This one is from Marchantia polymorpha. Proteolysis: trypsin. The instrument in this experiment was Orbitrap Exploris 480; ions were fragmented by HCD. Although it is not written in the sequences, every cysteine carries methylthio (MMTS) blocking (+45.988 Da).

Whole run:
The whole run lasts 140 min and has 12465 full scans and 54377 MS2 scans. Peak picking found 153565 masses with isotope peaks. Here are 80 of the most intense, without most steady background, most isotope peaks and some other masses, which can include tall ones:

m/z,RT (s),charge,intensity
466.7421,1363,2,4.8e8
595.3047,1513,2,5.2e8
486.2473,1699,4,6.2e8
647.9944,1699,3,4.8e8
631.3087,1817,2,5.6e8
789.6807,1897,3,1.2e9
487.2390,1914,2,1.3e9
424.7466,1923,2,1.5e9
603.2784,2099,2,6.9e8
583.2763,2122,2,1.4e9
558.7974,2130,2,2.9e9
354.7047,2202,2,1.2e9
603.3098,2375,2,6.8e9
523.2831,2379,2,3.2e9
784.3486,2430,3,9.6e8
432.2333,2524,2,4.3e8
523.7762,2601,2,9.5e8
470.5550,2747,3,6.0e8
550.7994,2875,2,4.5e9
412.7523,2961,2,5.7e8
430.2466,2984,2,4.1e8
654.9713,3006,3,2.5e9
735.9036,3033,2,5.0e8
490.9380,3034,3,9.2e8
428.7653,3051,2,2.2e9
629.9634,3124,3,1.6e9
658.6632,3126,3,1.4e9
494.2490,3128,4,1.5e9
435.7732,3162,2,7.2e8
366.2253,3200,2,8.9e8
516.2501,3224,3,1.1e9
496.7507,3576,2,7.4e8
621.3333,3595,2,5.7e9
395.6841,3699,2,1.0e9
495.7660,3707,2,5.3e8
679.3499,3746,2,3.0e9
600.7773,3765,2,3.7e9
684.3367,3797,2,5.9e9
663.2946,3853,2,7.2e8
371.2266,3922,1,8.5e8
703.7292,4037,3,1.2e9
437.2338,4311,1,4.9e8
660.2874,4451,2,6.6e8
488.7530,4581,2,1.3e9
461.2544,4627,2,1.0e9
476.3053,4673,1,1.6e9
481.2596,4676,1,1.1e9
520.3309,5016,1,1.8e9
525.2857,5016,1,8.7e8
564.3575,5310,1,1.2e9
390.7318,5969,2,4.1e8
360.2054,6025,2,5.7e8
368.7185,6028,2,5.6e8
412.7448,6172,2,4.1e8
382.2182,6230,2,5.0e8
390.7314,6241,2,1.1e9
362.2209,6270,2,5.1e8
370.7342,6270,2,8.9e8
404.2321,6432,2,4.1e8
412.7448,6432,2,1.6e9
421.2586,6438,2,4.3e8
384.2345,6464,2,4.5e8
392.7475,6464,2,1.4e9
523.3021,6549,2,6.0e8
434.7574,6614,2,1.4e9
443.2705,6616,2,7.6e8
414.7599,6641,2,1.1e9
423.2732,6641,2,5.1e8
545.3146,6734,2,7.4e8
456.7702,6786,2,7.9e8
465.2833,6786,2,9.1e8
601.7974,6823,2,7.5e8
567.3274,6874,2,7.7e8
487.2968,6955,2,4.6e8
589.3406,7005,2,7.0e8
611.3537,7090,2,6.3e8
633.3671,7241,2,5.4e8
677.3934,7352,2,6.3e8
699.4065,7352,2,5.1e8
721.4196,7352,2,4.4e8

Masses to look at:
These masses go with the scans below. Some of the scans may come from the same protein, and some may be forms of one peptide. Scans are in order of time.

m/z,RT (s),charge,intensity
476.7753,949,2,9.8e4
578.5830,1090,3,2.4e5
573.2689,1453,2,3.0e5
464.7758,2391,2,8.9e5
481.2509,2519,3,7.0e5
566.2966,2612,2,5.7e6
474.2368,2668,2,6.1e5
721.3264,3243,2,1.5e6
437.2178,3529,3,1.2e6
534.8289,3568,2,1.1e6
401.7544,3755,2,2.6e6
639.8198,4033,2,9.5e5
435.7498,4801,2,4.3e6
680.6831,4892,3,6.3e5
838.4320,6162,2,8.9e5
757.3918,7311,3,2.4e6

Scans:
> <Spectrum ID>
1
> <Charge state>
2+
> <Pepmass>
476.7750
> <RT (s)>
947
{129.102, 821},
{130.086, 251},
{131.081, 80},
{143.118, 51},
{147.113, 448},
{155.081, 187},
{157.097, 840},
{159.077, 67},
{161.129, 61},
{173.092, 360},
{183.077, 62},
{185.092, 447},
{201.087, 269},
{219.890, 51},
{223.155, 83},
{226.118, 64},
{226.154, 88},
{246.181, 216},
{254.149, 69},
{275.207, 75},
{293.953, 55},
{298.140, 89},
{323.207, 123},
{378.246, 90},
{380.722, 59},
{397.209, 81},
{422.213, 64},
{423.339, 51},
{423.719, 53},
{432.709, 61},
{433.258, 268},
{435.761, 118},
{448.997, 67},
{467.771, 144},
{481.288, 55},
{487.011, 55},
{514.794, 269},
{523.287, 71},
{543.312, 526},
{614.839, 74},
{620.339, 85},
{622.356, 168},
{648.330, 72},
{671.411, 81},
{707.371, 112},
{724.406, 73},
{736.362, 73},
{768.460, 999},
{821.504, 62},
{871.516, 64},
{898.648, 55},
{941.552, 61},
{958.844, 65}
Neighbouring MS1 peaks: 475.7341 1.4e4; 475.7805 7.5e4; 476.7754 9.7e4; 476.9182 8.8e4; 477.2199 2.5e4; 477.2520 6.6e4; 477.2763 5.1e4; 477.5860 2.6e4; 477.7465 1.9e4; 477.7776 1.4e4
Interpretation: SPPKPAEVK (almost certain)
Peak annotations: 147.113 is y1 | 246.181 is y2 | 543.312 is y5 | 671.411 is y6 | 768.460 is y7 | 433.258 is y8(2+) | 185.092 is b2 | 254.149 is b5(2+) | 707.371 is b7 | 129.102 is y1-H2O | 130.086 is y1-NH3 | 157.097 is a2 | 467.771 is precursor-H2O(2+) | 173.092 is internal AE-CO | 183.077 is internal AE-H2O | 201.087 is internal AE | 226.154 is internal PK | 298.140 is internal PAE | 323.207 is internal PPK | 397.209 is internal PAEV | 523.287 is internal PKPAE | 620.339 is internal PPKPAE | 622.356 is internal PKPAEV

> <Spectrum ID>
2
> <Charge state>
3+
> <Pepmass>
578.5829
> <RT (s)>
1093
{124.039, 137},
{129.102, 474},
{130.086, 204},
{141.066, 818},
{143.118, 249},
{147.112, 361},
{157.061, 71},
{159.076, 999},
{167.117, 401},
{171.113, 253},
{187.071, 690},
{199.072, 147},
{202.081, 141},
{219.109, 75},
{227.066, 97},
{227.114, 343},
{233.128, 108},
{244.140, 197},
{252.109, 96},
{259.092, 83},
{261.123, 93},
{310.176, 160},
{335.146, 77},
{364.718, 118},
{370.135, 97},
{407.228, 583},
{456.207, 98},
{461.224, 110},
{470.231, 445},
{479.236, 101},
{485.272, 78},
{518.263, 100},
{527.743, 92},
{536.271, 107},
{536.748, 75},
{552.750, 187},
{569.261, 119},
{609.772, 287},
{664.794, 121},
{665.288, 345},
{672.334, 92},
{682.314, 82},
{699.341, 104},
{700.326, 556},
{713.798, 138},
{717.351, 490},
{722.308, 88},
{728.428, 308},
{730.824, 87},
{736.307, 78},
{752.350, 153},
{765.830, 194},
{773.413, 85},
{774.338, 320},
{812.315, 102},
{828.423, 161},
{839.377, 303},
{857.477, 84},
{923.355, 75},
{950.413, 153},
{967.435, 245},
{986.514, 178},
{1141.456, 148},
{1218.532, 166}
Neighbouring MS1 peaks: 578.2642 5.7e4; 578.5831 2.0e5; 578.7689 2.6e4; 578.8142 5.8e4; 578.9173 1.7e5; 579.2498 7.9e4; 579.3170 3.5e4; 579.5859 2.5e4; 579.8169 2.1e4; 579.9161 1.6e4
Interpretation: GESNQGGHQSSEEPYK (almost certain)
Peak annotations: 147.112 is y1 | 310.176 is y2 | 407.228 is y3 | 536.271 is y4 | 752.350 is y6 | 839.377 is y7 | 967.435 is y8 | 552.750 is y9(2+) | 1218.532 is y11 | 609.772 is y11(2+) | 730.824 is y13(2+) | 774.338 is y14(2+) | 187.071 is b2 | 129.102 is y1-H2O | 130.086 is y1-NH3 | 518.263 is y4-H2O | 950.413 is y8-NH3 | 664.794 is y12-H2O(2+) | 665.288 is y12-NH3(2+) | 722.308 is y13-NH3(2+) | 765.830 is y14-NH3(2+) | 370.135 is b4-H2O | 159.076 is a2 | 202.081 is internal SN | 233.128 is internal PY-CO | 252.109 is internal GGH | 259.092 is internal EE | 261.123 is internal PY

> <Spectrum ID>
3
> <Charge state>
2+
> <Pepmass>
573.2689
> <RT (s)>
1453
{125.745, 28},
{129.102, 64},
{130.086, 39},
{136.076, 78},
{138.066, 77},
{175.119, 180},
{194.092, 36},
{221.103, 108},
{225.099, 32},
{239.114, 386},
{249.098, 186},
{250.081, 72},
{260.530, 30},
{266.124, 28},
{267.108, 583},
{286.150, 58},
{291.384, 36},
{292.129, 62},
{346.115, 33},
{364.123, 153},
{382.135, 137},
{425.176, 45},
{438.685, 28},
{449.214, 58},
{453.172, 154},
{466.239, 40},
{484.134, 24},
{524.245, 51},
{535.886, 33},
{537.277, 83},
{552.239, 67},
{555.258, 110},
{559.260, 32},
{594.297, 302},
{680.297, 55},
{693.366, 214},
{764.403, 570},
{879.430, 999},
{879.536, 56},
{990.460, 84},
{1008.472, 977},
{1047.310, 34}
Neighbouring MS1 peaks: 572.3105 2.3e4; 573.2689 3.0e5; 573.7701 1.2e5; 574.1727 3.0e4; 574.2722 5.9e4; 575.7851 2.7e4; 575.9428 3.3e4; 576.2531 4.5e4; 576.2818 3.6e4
Interpretation: HEDAVGAYQR (almost certain)
Peak annotations: 175.119 is y1 | 466.239 is y3 | 537.277 is y4 | 594.297 is y5 | 693.366 is y6 | 764.403 is y7 | 879.430 is y8 | 1008.472 is y9 | 267.108 is b2 | 382.135 is b3 | 453.172 is b4 | 552.239 is b5 | 680.297 is b7 | 286.150 is y2-NH3 | 449.214 is y3-NH3 | 990.460 is y9-H2O | 249.098 is b2-H2O | 364.123 is b3-H2O | 239.114 is a2 | 425.176 is a4 | 524.245 is a5 | 292.129 is internal YQ | 136.076 is immonium Y

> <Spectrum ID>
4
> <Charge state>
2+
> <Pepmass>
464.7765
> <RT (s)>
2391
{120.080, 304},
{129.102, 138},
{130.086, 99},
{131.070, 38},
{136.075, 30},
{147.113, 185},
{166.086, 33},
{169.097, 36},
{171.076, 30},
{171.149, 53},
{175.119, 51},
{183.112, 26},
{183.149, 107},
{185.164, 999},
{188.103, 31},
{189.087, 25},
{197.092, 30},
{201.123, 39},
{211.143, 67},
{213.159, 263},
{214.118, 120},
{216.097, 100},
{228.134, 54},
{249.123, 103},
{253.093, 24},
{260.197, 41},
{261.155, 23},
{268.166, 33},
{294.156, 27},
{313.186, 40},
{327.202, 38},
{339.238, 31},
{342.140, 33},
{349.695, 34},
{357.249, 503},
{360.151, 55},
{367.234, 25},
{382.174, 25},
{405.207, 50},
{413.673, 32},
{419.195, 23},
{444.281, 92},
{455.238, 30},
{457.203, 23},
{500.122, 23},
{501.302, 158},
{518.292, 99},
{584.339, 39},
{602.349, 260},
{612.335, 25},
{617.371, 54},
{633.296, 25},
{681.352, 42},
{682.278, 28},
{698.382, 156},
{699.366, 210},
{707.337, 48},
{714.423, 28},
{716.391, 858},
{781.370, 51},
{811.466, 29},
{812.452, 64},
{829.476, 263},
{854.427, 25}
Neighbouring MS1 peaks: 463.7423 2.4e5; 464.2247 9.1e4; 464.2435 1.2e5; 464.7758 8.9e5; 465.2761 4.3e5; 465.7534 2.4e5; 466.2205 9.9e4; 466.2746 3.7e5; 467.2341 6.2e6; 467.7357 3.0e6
Interpretation: VLNTGSPIK (almost certain)
Peak annotations: 147.113 is y1 | 260.197 is y2 | 357.249 is y3 | 444.281 is y4 | 501.302 is y5 | 602.349 is y6 | 716.391 is y7 | 829.476 is y8 | 213.159 is b2 | 327.202 is b3 | 129.102 is y1-H2O | 130.086 is y1-NH3 | 339.238 is y3-H2O | 584.339 is y6-H2O | 698.382 is y7-H2O | 699.366 is y7-NH3 | 349.695 is y7-H2O(2+) | 811.466 is y8-H2O | 812.452 is y8-NH3 | 185.164 is a2 | 183.149 is internal PI-CO | 188.103 is internal NT-CO | 211.143 is internal PI | 216.097 is internal NT | 228.134 is internal LN | 360.151 is internal NTGS

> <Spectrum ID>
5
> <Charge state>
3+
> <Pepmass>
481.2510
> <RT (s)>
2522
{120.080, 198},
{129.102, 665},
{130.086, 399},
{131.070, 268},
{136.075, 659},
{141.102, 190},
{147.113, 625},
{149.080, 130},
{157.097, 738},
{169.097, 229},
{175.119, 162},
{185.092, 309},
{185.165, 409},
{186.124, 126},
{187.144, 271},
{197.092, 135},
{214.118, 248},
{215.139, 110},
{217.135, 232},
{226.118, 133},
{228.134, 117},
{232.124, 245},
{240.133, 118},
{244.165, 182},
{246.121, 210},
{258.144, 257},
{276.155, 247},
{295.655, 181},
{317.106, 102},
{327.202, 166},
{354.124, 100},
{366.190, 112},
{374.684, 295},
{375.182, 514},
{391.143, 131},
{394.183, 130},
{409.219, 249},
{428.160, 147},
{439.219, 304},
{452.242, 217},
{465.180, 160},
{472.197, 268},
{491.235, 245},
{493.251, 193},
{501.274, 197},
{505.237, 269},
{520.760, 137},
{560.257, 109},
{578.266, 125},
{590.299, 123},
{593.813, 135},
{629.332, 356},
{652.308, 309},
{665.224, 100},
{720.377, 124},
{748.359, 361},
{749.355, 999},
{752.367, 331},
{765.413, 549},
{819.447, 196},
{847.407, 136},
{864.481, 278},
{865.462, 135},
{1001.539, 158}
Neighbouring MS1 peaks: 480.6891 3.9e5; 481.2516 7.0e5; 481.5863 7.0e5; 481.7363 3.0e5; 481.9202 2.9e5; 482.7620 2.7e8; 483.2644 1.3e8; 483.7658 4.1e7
Interpretation: SPAGQHVINVYEK (almost certain)
Peak annotations: 147.113 is y1 | 276.155 is y2 | 439.219 is y3 | 765.413 is y6 | 864.481 is y7 | 1001.539 is y8 | 501.274 is y8(2+) | 593.813 is y10(2+) | 629.332 is y11(2+) | 452.242 is y12(3+) | 185.092 is b2 | 578.266 is b6 | 129.102 is y1-H2O | 130.086 is y1-NH3 | 258.144 is y2-H2O | 560.257 is b6-H2O | 157.097 is a2 | 228.134 is a3 | 226.118 is internal PAG | 327.202 is internal VIN | 394.183 is internal AGQH | 491.235 is internal PAGQH | 136.075 is immonium Y

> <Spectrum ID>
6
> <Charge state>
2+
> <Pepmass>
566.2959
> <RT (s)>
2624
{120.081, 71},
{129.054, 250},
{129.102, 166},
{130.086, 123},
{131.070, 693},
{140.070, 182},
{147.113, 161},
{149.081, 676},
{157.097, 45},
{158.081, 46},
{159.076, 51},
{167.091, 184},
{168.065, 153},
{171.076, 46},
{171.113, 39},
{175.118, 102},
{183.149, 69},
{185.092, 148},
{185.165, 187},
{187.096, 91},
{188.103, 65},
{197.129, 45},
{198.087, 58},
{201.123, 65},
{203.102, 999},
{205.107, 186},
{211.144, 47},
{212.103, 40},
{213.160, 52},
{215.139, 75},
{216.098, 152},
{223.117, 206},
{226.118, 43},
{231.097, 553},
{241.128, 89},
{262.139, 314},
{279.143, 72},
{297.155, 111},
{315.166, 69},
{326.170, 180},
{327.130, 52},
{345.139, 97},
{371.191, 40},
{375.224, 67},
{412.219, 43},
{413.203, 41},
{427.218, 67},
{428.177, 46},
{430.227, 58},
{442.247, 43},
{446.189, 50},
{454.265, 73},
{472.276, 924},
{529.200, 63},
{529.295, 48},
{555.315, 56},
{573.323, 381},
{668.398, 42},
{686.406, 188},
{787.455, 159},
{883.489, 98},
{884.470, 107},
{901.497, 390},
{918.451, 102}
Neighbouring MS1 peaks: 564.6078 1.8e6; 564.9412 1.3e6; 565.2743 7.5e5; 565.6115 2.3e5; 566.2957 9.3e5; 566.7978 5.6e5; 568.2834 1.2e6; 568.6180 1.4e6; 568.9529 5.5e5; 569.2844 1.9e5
Interpretation: TENTLTPIDK (almost certain)
Peak annotations: 147.113 is y1 | 262.139 is y2 | 375.224 is y3 | 472.276 is y4 | 573.323 is y5 | 686.406 is y6 | 787.455 is y7 | 901.497 is y8 | 231.097 is b2 | 345.139 is b3 | 446.189 is b4 | 129.102 is y1-H2O | 130.086 is y1-NH3 | 454.265 is y4-H2O | 555.315 is y5-H2O | 668.398 is y6-H2O | 883.489 is y8-H2O | 884.470 is y8-NH3 | 442.247 is y8-H2O(2+) | 327.130 is b3-H2O | 428.177 is b4-H2O | 203.102 is a2 | 183.149 is internal PI-CO | 188.103 is internal NT-CO | 197.129 is internal TL-H2O | 198.087 is internal NT-H2O | 211.144 is internal PI | 215.139 is internal TL | 216.098 is internal NT | 326.170 is internal PID | 427.218 is internal TPID | 430.227 is internal NTLT

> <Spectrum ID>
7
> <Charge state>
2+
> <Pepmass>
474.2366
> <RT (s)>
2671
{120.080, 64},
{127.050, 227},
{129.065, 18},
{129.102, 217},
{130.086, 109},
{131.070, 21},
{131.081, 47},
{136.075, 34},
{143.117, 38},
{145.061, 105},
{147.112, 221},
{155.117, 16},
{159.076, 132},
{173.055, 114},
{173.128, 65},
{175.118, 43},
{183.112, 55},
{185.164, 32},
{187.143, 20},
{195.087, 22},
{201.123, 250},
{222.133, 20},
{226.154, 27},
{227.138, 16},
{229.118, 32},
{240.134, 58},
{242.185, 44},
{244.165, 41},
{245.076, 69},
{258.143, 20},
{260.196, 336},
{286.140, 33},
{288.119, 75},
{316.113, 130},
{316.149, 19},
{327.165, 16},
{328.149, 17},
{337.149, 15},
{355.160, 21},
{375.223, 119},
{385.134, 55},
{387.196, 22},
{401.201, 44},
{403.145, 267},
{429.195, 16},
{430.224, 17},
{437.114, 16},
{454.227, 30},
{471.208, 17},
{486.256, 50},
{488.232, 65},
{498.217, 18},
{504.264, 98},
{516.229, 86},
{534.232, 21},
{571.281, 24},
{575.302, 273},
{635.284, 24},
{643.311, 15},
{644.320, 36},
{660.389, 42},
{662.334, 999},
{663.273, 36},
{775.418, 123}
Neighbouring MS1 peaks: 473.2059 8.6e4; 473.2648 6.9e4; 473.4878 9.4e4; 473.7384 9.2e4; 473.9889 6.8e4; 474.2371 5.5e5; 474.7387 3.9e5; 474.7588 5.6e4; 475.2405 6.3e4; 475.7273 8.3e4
Interpretation: GDISAEDLK (almost certain)
Peak annotations: 147.112 is y1 | 260.196 is y2 | 375.223 is y3 | 504.264 is y4 | 575.302 is y5 | 662.334 is y6 | 775.418 is y7 | 173.055 is b2 | 286.140 is b3 | 129.102 is y1-H2O | 130.086 is y1-NH3 | 242.185 is y2-H2O | 486.256 is y4-H2O | 644.320 is y6-H2O | 355.160 is b4-H2O | 145.061 is a2 | 258.143 is a3 | 131.081 is internal SA-CO | 159.076 is internal SA | 173.128 is internal IS-CO | 183.112 is internal IS-H2O | 201.123 is internal IS | 229.118 is internal DI | 245.076 is internal ED | 288.119 is internal SAE | 316.113 is internal AED | 316.149 is internal DIS | 401.201 is internal ISAE | 403.145 is internal SAED | 429.195 is internal AEDL

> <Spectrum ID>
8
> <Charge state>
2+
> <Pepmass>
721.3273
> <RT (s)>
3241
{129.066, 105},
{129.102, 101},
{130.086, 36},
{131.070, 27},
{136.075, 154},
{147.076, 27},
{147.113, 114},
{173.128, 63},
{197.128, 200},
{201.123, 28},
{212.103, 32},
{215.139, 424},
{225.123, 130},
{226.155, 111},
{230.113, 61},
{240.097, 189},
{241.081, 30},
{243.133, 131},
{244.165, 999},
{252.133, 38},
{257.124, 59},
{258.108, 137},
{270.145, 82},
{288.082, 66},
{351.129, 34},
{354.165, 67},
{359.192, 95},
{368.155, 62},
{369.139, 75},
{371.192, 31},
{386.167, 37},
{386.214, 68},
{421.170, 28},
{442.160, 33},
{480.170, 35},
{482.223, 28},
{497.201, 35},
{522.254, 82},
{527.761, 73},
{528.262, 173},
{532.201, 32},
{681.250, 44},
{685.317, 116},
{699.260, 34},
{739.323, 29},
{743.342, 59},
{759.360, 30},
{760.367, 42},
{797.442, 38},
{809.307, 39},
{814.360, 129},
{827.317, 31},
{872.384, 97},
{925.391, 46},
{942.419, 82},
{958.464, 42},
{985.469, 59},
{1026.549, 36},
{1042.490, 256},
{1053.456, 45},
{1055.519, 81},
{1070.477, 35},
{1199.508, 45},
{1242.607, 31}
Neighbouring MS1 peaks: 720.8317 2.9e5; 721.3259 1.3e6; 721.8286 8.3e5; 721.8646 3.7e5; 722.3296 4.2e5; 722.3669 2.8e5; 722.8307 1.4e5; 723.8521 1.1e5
Interpretation: ELEQQEYYDPK (almost certain)
Peak annotations: 147.113 is y1 | 244.165 is y2 | 359.192 is y3 | 522.254 is y4 | 685.317 is y5 | 814.360 is y6 | 942.419 is y7 | 1070.477 is y8 | 243.133 is b2 | 129.102 is y1-H2O | 130.086 is y1-NH3 | 226.155 is y2-H2O | 925.391 is y7-NH3 | 1053.456 is y8-NH3 | 225.123 is b2-H2O | 354.165 is b3-H2O | 482.223 is b4-H2O | 739.323 is b6-H2O | 215.139 is a2 | 230.113 is internal EQ-CO | 240.097 is internal EQ-H2O | 257.124 is internal QQ | 258.108 is internal EQ | 368.155 is internal EQQ-H2O | 371.192 is internal LEQ | 386.167 is internal EQQ | 421.170 is internal QEY | 442.160 is internal YYD | 136.075 is immonium Y

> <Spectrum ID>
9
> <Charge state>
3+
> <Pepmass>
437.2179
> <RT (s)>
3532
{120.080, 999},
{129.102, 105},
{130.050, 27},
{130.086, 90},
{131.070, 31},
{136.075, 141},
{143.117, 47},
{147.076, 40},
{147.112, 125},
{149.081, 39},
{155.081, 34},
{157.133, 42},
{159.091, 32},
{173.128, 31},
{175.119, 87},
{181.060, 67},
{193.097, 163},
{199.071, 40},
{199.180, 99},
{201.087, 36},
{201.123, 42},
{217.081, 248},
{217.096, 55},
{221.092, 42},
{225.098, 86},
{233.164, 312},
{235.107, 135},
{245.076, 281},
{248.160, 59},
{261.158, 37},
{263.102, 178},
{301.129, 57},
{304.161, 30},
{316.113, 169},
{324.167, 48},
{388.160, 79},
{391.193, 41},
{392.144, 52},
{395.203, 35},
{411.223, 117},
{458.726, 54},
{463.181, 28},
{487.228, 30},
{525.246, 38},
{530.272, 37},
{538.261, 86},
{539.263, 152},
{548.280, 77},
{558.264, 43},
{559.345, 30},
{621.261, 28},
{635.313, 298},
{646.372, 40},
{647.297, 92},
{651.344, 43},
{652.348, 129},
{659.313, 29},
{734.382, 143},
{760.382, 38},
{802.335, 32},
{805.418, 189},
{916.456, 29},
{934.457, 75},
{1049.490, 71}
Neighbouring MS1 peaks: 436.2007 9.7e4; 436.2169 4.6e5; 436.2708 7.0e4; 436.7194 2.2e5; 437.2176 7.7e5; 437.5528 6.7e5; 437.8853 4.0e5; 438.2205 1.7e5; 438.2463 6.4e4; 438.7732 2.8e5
Interpretation: LFDEAVSHYTK (almost certain)
Peak annotations: 147.112 is y1 | 248.160 is y2 | 411.223 is y3 | 548.280 is y4 | 635.313 is y5 | 734.382 is y6 | 805.418 is y7 | 934.457 is y8 | 1049.490 is y9 | 525.246 is y9(2+) | 261.158 is b2 | 129.102 is y1-H2O | 130.086 is y1-NH3 | 530.272 is y4-H2O | 916.456 is y8-H2O | 458.726 is y8-H2O(2+) | 233.164 is a2 | 201.087 is internal EA | 217.081 is internal DE-CO | 225.098 is internal SH | 235.107 is internal FD-CO | 245.076 is internal DE | 263.102 is internal FD | 301.129 is internal HY | 316.113 is internal DEA | 324.167 is internal VSH | 388.160 is internal SHY | 392.144 is internal FDE | 395.203 is internal AVSH | 463.181 is internal FDEA | 487.228 is internal VSHY | 120.080 is immonium F | 136.075 is immonium Y

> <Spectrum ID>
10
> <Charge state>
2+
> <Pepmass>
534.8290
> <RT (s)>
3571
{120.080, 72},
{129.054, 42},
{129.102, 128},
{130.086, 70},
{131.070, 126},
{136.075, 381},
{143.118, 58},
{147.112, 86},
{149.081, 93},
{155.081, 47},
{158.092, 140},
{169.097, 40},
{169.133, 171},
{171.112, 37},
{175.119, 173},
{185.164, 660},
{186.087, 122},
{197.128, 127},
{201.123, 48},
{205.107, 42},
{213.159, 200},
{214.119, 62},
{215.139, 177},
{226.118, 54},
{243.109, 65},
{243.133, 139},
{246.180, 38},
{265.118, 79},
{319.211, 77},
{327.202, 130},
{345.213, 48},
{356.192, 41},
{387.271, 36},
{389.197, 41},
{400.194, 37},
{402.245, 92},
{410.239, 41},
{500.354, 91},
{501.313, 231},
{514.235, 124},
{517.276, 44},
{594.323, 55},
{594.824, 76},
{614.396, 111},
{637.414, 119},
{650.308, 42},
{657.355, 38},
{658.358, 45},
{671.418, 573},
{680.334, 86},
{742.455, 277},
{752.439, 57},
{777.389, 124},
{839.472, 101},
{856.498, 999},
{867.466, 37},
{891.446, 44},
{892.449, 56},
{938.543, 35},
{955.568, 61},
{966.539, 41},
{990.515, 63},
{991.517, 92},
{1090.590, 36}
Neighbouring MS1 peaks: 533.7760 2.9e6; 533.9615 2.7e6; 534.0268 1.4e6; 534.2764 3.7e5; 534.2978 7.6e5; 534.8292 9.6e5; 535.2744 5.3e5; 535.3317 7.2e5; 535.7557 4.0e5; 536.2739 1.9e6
Interpretation: LVNAGIVQVR (almost certain)
Peak annotations: 175.119 is y1 | 402.245 is y3 | 501.313 is y4 | 614.396 is y5 | 671.418 is y6 | 742.455 is y7 | 856.498 is y8 | 955.568 is y9 | 213.159 is b2 | 327.202 is b3 | 158.092 is y1-NH3 | 839.472 is y8-NH3 | 938.543 is y9-NH3 | 185.164 is a2 | 143.118 is internal GI-CO | 171.112 is internal GI | 186.087 is internal NA | 214.119 is internal VN | 243.109 is internal NAG | 356.192 is internal NAGI

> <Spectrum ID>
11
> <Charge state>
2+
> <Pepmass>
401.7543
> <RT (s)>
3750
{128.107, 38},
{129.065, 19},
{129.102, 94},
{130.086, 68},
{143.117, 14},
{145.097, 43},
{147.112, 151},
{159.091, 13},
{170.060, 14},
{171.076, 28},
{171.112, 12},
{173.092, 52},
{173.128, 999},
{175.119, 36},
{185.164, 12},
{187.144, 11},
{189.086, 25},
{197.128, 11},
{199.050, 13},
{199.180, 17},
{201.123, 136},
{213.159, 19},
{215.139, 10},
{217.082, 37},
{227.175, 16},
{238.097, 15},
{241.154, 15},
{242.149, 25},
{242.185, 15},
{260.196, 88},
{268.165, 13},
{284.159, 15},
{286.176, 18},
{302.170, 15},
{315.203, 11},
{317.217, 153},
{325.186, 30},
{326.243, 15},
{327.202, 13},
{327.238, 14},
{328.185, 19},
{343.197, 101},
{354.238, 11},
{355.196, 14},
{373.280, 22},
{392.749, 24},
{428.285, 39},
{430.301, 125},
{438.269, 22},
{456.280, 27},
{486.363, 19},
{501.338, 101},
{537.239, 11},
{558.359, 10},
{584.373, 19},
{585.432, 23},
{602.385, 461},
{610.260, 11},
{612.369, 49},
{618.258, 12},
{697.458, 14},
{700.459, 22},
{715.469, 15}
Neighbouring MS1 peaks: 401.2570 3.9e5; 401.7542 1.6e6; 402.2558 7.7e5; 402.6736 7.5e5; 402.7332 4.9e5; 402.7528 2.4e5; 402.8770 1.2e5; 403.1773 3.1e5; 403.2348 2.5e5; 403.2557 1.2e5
Interpretation: SLTALGLK (almost certain)
Peak annotations: 147.112 is y1 | 260.196 is y2 | 317.217 is y3 | 430.301 is y4 | 501.338 is y5 | 602.385 is y6 | 715.469 is y7 | 201.123 is b2 | 302.170 is b3 | 129.102 is y1-H2O | 130.086 is y1-NH3 | 242.185 is y2-H2O | 584.373 is y6-H2O | 697.458 is y7-H2O | 284.159 is b3-H2O | 355.196 is b4-H2O | 173.128 is a2 | 392.749 is precursor-H2O(2+) | 143.117 is internal LG-CO | 145.097 is internal TA-CO | 171.112 is internal LG | 173.092 is internal TA | 187.144 is internal LT-CO | 197.128 is internal LT-H2O | 215.139 is internal LT | 242.149 is internal ALG | 268.165 is internal LTA-H2O | 286.176 is internal LTA | 343.197 is internal TALG
Likely also present: TDVILLK, 2+, precursor 401.26. Ions: 217.082 is b2 | 373.280 is y3 | 486.363 is y4 | 585.432 is y5 | 700.459 is y6

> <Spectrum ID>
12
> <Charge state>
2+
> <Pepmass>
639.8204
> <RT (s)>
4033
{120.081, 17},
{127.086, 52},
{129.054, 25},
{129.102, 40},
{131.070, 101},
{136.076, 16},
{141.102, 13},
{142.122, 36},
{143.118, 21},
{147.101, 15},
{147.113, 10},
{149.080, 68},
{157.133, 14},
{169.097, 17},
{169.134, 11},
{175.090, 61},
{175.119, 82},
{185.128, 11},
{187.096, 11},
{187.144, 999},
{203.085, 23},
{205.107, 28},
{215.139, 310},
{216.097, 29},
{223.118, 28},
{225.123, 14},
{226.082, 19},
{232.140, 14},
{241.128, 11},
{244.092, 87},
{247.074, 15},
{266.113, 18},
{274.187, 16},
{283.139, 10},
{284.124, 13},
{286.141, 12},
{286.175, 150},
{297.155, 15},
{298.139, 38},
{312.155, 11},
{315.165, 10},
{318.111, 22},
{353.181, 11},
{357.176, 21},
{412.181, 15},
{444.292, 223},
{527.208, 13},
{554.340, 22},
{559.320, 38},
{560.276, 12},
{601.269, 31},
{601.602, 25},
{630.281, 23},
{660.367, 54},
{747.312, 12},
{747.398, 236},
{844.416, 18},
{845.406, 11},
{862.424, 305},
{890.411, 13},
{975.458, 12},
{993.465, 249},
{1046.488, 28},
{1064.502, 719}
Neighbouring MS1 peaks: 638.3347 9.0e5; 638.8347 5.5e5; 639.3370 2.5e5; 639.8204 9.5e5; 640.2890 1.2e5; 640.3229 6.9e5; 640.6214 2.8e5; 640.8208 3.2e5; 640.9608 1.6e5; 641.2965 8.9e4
Interpretation: TIAMDSTDGLVR (almost certain)
Peak annotations: 175.119 is y1 | 274.187 is y2 | 444.292 is y4 | 559.320 is y5 | 660.367 is y6 | 747.398 is y7 | 862.424 is y8 | 993.465 is y9 | 1064.502 is y10 | 215.139 is b2 | 286.175 is b3 | 844.416 is y8-H2O | 845.406 is y8-NH3 | 975.458 is y9-H2O | 1046.488 is y10-H2O | 601.269 is b6-H2O | 187.144 is a2 | 157.133 is internal IA-CO | 175.090 is internal AM-CO | 185.128 is internal IA | 203.085 is internal AM | 247.074 is internal MD | 286.141 is internal DGL | 318.111 is internal AMD

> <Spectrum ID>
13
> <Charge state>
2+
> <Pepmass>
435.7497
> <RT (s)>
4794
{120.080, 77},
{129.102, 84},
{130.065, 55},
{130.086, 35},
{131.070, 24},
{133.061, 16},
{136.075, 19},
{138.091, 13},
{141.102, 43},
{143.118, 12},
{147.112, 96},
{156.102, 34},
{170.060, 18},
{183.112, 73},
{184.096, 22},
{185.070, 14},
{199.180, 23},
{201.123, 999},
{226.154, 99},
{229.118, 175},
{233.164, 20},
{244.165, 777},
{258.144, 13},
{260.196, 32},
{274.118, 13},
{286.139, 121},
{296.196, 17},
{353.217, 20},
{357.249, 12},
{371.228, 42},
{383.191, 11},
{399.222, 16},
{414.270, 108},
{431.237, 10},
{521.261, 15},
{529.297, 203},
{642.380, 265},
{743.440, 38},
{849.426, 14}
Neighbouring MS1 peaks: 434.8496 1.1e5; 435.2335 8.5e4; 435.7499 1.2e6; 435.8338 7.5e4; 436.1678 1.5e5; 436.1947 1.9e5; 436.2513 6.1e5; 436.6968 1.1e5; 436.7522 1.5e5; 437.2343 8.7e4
Interpretation: DLIDGLPK (almost certain)
Peak annotations: 147.112 is y1 | 244.165 is y2 | 357.249 is y3 | 414.270 is y4 | 529.297 is y5 | 642.380 is y6 | 229.118 is b2 | 129.102 is y1-H2O | 130.086 is y1-NH3 | 226.154 is y2-H2O | 201.123 is a2 | 286.139 is internal IDG | 383.191 is internal DGLP | 399.222 is internal LIDG

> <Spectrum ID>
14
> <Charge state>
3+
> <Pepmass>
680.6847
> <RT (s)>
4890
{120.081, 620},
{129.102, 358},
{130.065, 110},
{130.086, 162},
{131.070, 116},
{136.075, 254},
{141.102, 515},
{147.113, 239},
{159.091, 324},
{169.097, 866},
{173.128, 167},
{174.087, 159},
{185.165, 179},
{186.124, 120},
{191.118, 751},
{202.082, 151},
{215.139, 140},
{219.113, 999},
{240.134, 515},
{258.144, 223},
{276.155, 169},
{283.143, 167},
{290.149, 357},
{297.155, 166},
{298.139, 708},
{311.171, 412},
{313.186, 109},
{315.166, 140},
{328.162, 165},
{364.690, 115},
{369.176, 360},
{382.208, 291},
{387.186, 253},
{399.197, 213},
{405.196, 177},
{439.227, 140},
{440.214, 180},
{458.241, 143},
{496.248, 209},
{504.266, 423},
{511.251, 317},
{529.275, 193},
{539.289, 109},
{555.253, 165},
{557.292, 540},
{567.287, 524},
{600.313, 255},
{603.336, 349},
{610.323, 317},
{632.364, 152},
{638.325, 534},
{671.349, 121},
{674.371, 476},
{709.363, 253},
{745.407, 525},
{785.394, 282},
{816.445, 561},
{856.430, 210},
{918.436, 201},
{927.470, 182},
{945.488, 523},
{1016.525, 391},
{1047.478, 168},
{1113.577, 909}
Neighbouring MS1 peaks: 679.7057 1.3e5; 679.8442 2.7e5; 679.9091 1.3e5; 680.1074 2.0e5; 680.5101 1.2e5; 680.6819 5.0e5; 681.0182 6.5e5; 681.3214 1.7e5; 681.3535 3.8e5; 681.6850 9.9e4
Interpretation: AFAPAAAAGGAAPAEAAAVVEEK (almost certain)
Peak annotations: 147.113 is y1 | 276.155 is y2 | 405.196 is y3 | 504.266 is y4 | 603.336 is y5 | 674.371 is y6 | 745.407 is y7 | 816.445 is y8 | 945.488 is y9 | 1016.525 is y10 | 1113.577 is y11 | 557.292 is y11(2+) | 219.113 is b2 | 290.149 is b3 | 458.241 is b5 | 529.275 is b6 | 600.313 is b7 | 671.349 is b8 | 785.394 is b10 | 856.430 is b11 | 927.470 is b12 | 129.102 is y1-H2O | 130.086 is y1-NH3 | 258.144 is y2-H2O | 387.186 is y3-H2O | 364.690 is y7-NH3(2+) | 191.118 is a2 | 141.102 is internal AP-CO | 169.097 is internal AP | 240.134 is internal APA | 297.155 is internal GAAP | 298.139 is internal PAE | 311.171 is internal APAA | 313.186 is internal AAAV | 369.176 is internal APAE | 382.208 is internal PAAAA | 439.227 is internal PAAAAG | 440.214 is internal PAEAA | 511.251 is internal PAEAAA | 120.081 is immonium F

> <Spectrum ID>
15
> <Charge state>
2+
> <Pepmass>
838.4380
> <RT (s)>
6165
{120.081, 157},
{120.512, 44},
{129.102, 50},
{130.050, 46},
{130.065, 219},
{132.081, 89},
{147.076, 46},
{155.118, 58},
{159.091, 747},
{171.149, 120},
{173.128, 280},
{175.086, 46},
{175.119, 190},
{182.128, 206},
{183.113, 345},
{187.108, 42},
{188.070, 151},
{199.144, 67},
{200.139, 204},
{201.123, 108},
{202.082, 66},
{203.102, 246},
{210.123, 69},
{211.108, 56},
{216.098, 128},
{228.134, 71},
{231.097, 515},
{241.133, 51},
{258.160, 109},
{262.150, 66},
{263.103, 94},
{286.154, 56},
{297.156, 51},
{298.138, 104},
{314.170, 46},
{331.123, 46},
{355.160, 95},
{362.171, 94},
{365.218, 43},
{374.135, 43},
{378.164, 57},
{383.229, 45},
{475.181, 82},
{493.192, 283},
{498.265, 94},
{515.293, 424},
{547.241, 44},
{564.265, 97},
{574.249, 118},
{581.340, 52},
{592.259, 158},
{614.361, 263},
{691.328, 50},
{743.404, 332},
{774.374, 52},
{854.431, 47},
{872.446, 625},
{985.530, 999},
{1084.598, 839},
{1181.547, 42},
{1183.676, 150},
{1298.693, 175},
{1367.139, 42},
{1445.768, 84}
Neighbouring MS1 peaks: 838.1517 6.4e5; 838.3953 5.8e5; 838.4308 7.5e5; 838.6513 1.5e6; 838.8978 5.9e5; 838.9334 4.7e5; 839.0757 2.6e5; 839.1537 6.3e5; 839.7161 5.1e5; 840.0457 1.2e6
Interpretation: TEFDVVLEEVPTAAR (highly likely)
Peak annotations: 175.119 is y1 | 515.293 is y5 | 614.361 is y6 | 743.404 is y7 | 872.446 is y8 | 985.530 is y9 | 1084.598 is y10 | 1183.676 is y11 | 1298.693 is y12 | 1445.768 is y13 | 231.097 is b2 | 378.164 is b3 | 493.192 is b4 | 592.259 is b5 | 691.328 is b6 | 498.265 is y5-NH3 | 854.431 is y8-H2O | 475.181 is b4-H2O | 574.249 is b5-H2O | 203.102 is a2 | 564.265 is a5 | 171.149 is internal VV-CO | 199.144 is internal VV | 263.103 is internal FD | 314.170 is internal DVV | 362.171 is internal FDV | 120.081 is immonium F

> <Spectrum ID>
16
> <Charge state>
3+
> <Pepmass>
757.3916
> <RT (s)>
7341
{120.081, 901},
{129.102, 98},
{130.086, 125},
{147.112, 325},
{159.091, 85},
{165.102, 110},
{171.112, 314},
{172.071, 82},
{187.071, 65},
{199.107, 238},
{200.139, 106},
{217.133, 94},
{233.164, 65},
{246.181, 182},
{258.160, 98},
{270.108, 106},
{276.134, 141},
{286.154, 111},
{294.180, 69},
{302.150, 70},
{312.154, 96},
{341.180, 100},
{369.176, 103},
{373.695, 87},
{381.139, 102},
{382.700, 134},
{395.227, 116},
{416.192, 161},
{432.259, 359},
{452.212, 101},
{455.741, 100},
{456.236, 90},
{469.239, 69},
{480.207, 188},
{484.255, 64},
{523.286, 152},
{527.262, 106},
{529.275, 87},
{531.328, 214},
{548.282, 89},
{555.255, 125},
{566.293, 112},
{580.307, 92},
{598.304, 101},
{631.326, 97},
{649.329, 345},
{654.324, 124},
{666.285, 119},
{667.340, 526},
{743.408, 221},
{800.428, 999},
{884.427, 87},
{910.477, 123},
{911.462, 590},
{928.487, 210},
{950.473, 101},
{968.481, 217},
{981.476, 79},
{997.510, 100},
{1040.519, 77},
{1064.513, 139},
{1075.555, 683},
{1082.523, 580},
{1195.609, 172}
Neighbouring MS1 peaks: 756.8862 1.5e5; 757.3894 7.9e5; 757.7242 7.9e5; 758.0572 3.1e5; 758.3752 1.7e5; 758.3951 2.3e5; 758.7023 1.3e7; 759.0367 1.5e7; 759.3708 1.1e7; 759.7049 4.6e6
Interpretation: TPPVGAGSPFGNIFQGPDVWVK (highly likely); PTPVGAGSPFGNIFQGPDVWVK (less likely)
The order of two neighbouring residues is in doubt.
Peak annotations for the first candidate: 147.112 is y1 | 246.181 is y2 | 432.259 is y3 | 531.328 is y4 | 743.408 is y6 | 800.428 is y7 | 928.487 is y8 | 1075.555 is y9 | 199.107 is b2 | 395.227 is b4 | 523.286 is b6 | 580.307 is b7 | 667.340 is b8 | 911.462 is b10 | 968.481 is b11 | 1082.523 is b12 | 1195.609 is b13 | 129.102 is y1-H2O | 130.086 is y1-NH3 | 910.477 is y8-H2O | 455.741 is y8-H2O(2+) | 456.236 is y8-NH3(2+) | 529.275 is y9-H2O(2+) | 649.329 is b8-H2O | 950.473 is b11-H2O | 1064.513 is b12-H2O | 171.112 is a2 | 172.071 is internal GN | 258.160 is internal VW-CO | 270.108 is internal GPD | 276.134 is internal FQ | 286.154 is internal VW | 294.180 is internal PPV | 302.150 is internal PFG | 312.154 is internal PDV | 369.176 is internal GPDV | 416.192 is internal PFGN | 469.239 is internal PVGAGS | 120.081 is immonium F | 159.091 is immonium W

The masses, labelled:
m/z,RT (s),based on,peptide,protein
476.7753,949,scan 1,SPPKPAEVK,STI1 domain-containing protein (A0A176WLB3)
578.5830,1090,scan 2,GESNQGGHQSSEEPYK,Uncharacterized protein (A0A2R6WM17)
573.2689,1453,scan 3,HEDAVGAYQR,STI1 domain-containing protein (A0A176WLB3)
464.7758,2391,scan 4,VLNTGSPIK,ATP synthase subunit beta (A0A176WFE7)
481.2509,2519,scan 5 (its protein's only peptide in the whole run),SPAGQHVINVYEK,Glutathione S-transferase C-terminal domain-containing protein (A0AAF6B2G5) (rests on one peptide)
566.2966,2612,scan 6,TENTLTPIDK,Uncharacterized protein (A0A2R6WM17)
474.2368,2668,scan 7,GDISAEDLK,STI1 domain-containing protein (A0A176WLB3)
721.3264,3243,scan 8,ELEQQEYYDPK,STI1 domain-containing protein (A0A176WLB3)
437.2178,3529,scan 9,LFDEAVSHYTK,STI1 domain-containing protein (A0A176WLB3)
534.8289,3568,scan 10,LVNAGIVQVR,STI1 domain-containing protein (A0A176WLB3)
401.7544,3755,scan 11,SLTALGLK,Ribosomal protein L7/L12 C-terminal domain-containing protein (A0A176VU76)
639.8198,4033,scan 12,TIAMDSTDGLVR,ATP synthase subunit beta (A0A176WFE7)
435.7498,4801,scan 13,DLIDGLPK,Ribosomal protein L7/L12 C-terminal domain-containing protein (A0A176VU76)
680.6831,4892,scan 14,AFAPAAAAGGAAPAEAAAVVEEK,Ribosomal protein L7/L12 C-terminal domain-containing protein (A0A176VU76)
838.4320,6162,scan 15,TEFDVVLEEVPTAAR,Ribosomal protein L7/L12 C-terminal domain-containing protein (A0A176VU76)
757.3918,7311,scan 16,TPPVGAGSPFGNIFQGPDVWVK,STI1 domain-containing protein (A0A176WLB3)

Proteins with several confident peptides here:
- Scans 1, 3, 7, 8, 9, 10 and 16: 7 peptides of STI1 domain-containing protein (AXG93_2953s1090, A0A176WLB3). These scans cover residues 226-235, 263-284, 361-369, 414-424, 526-536, 667-675 and 726-735 of its 735 residues.
- Scans 2 and 6: 2 peptides of Uncharacterized protein (MARPO_0075s0025, A0A2R6WM17). These scans cover residues 6-21 and 99-108 of its 202 residues.
- Scans 4 and 12: 2 peptides of ATP synthase subunit beta (AXG93_1502s1050, A0A176WFE7). These scans cover residues 139-150 and 154-162 of its 562 residues.
- Scans 11, 13, 14 and 15: 4 peptides of Ribosomal protein L7/L12 C-terminal domain-containing protein (AXG93_1217s1330, A0A176VU76). These scans cover residues 101-138, 147-154 and 158-165 of its 221 residues.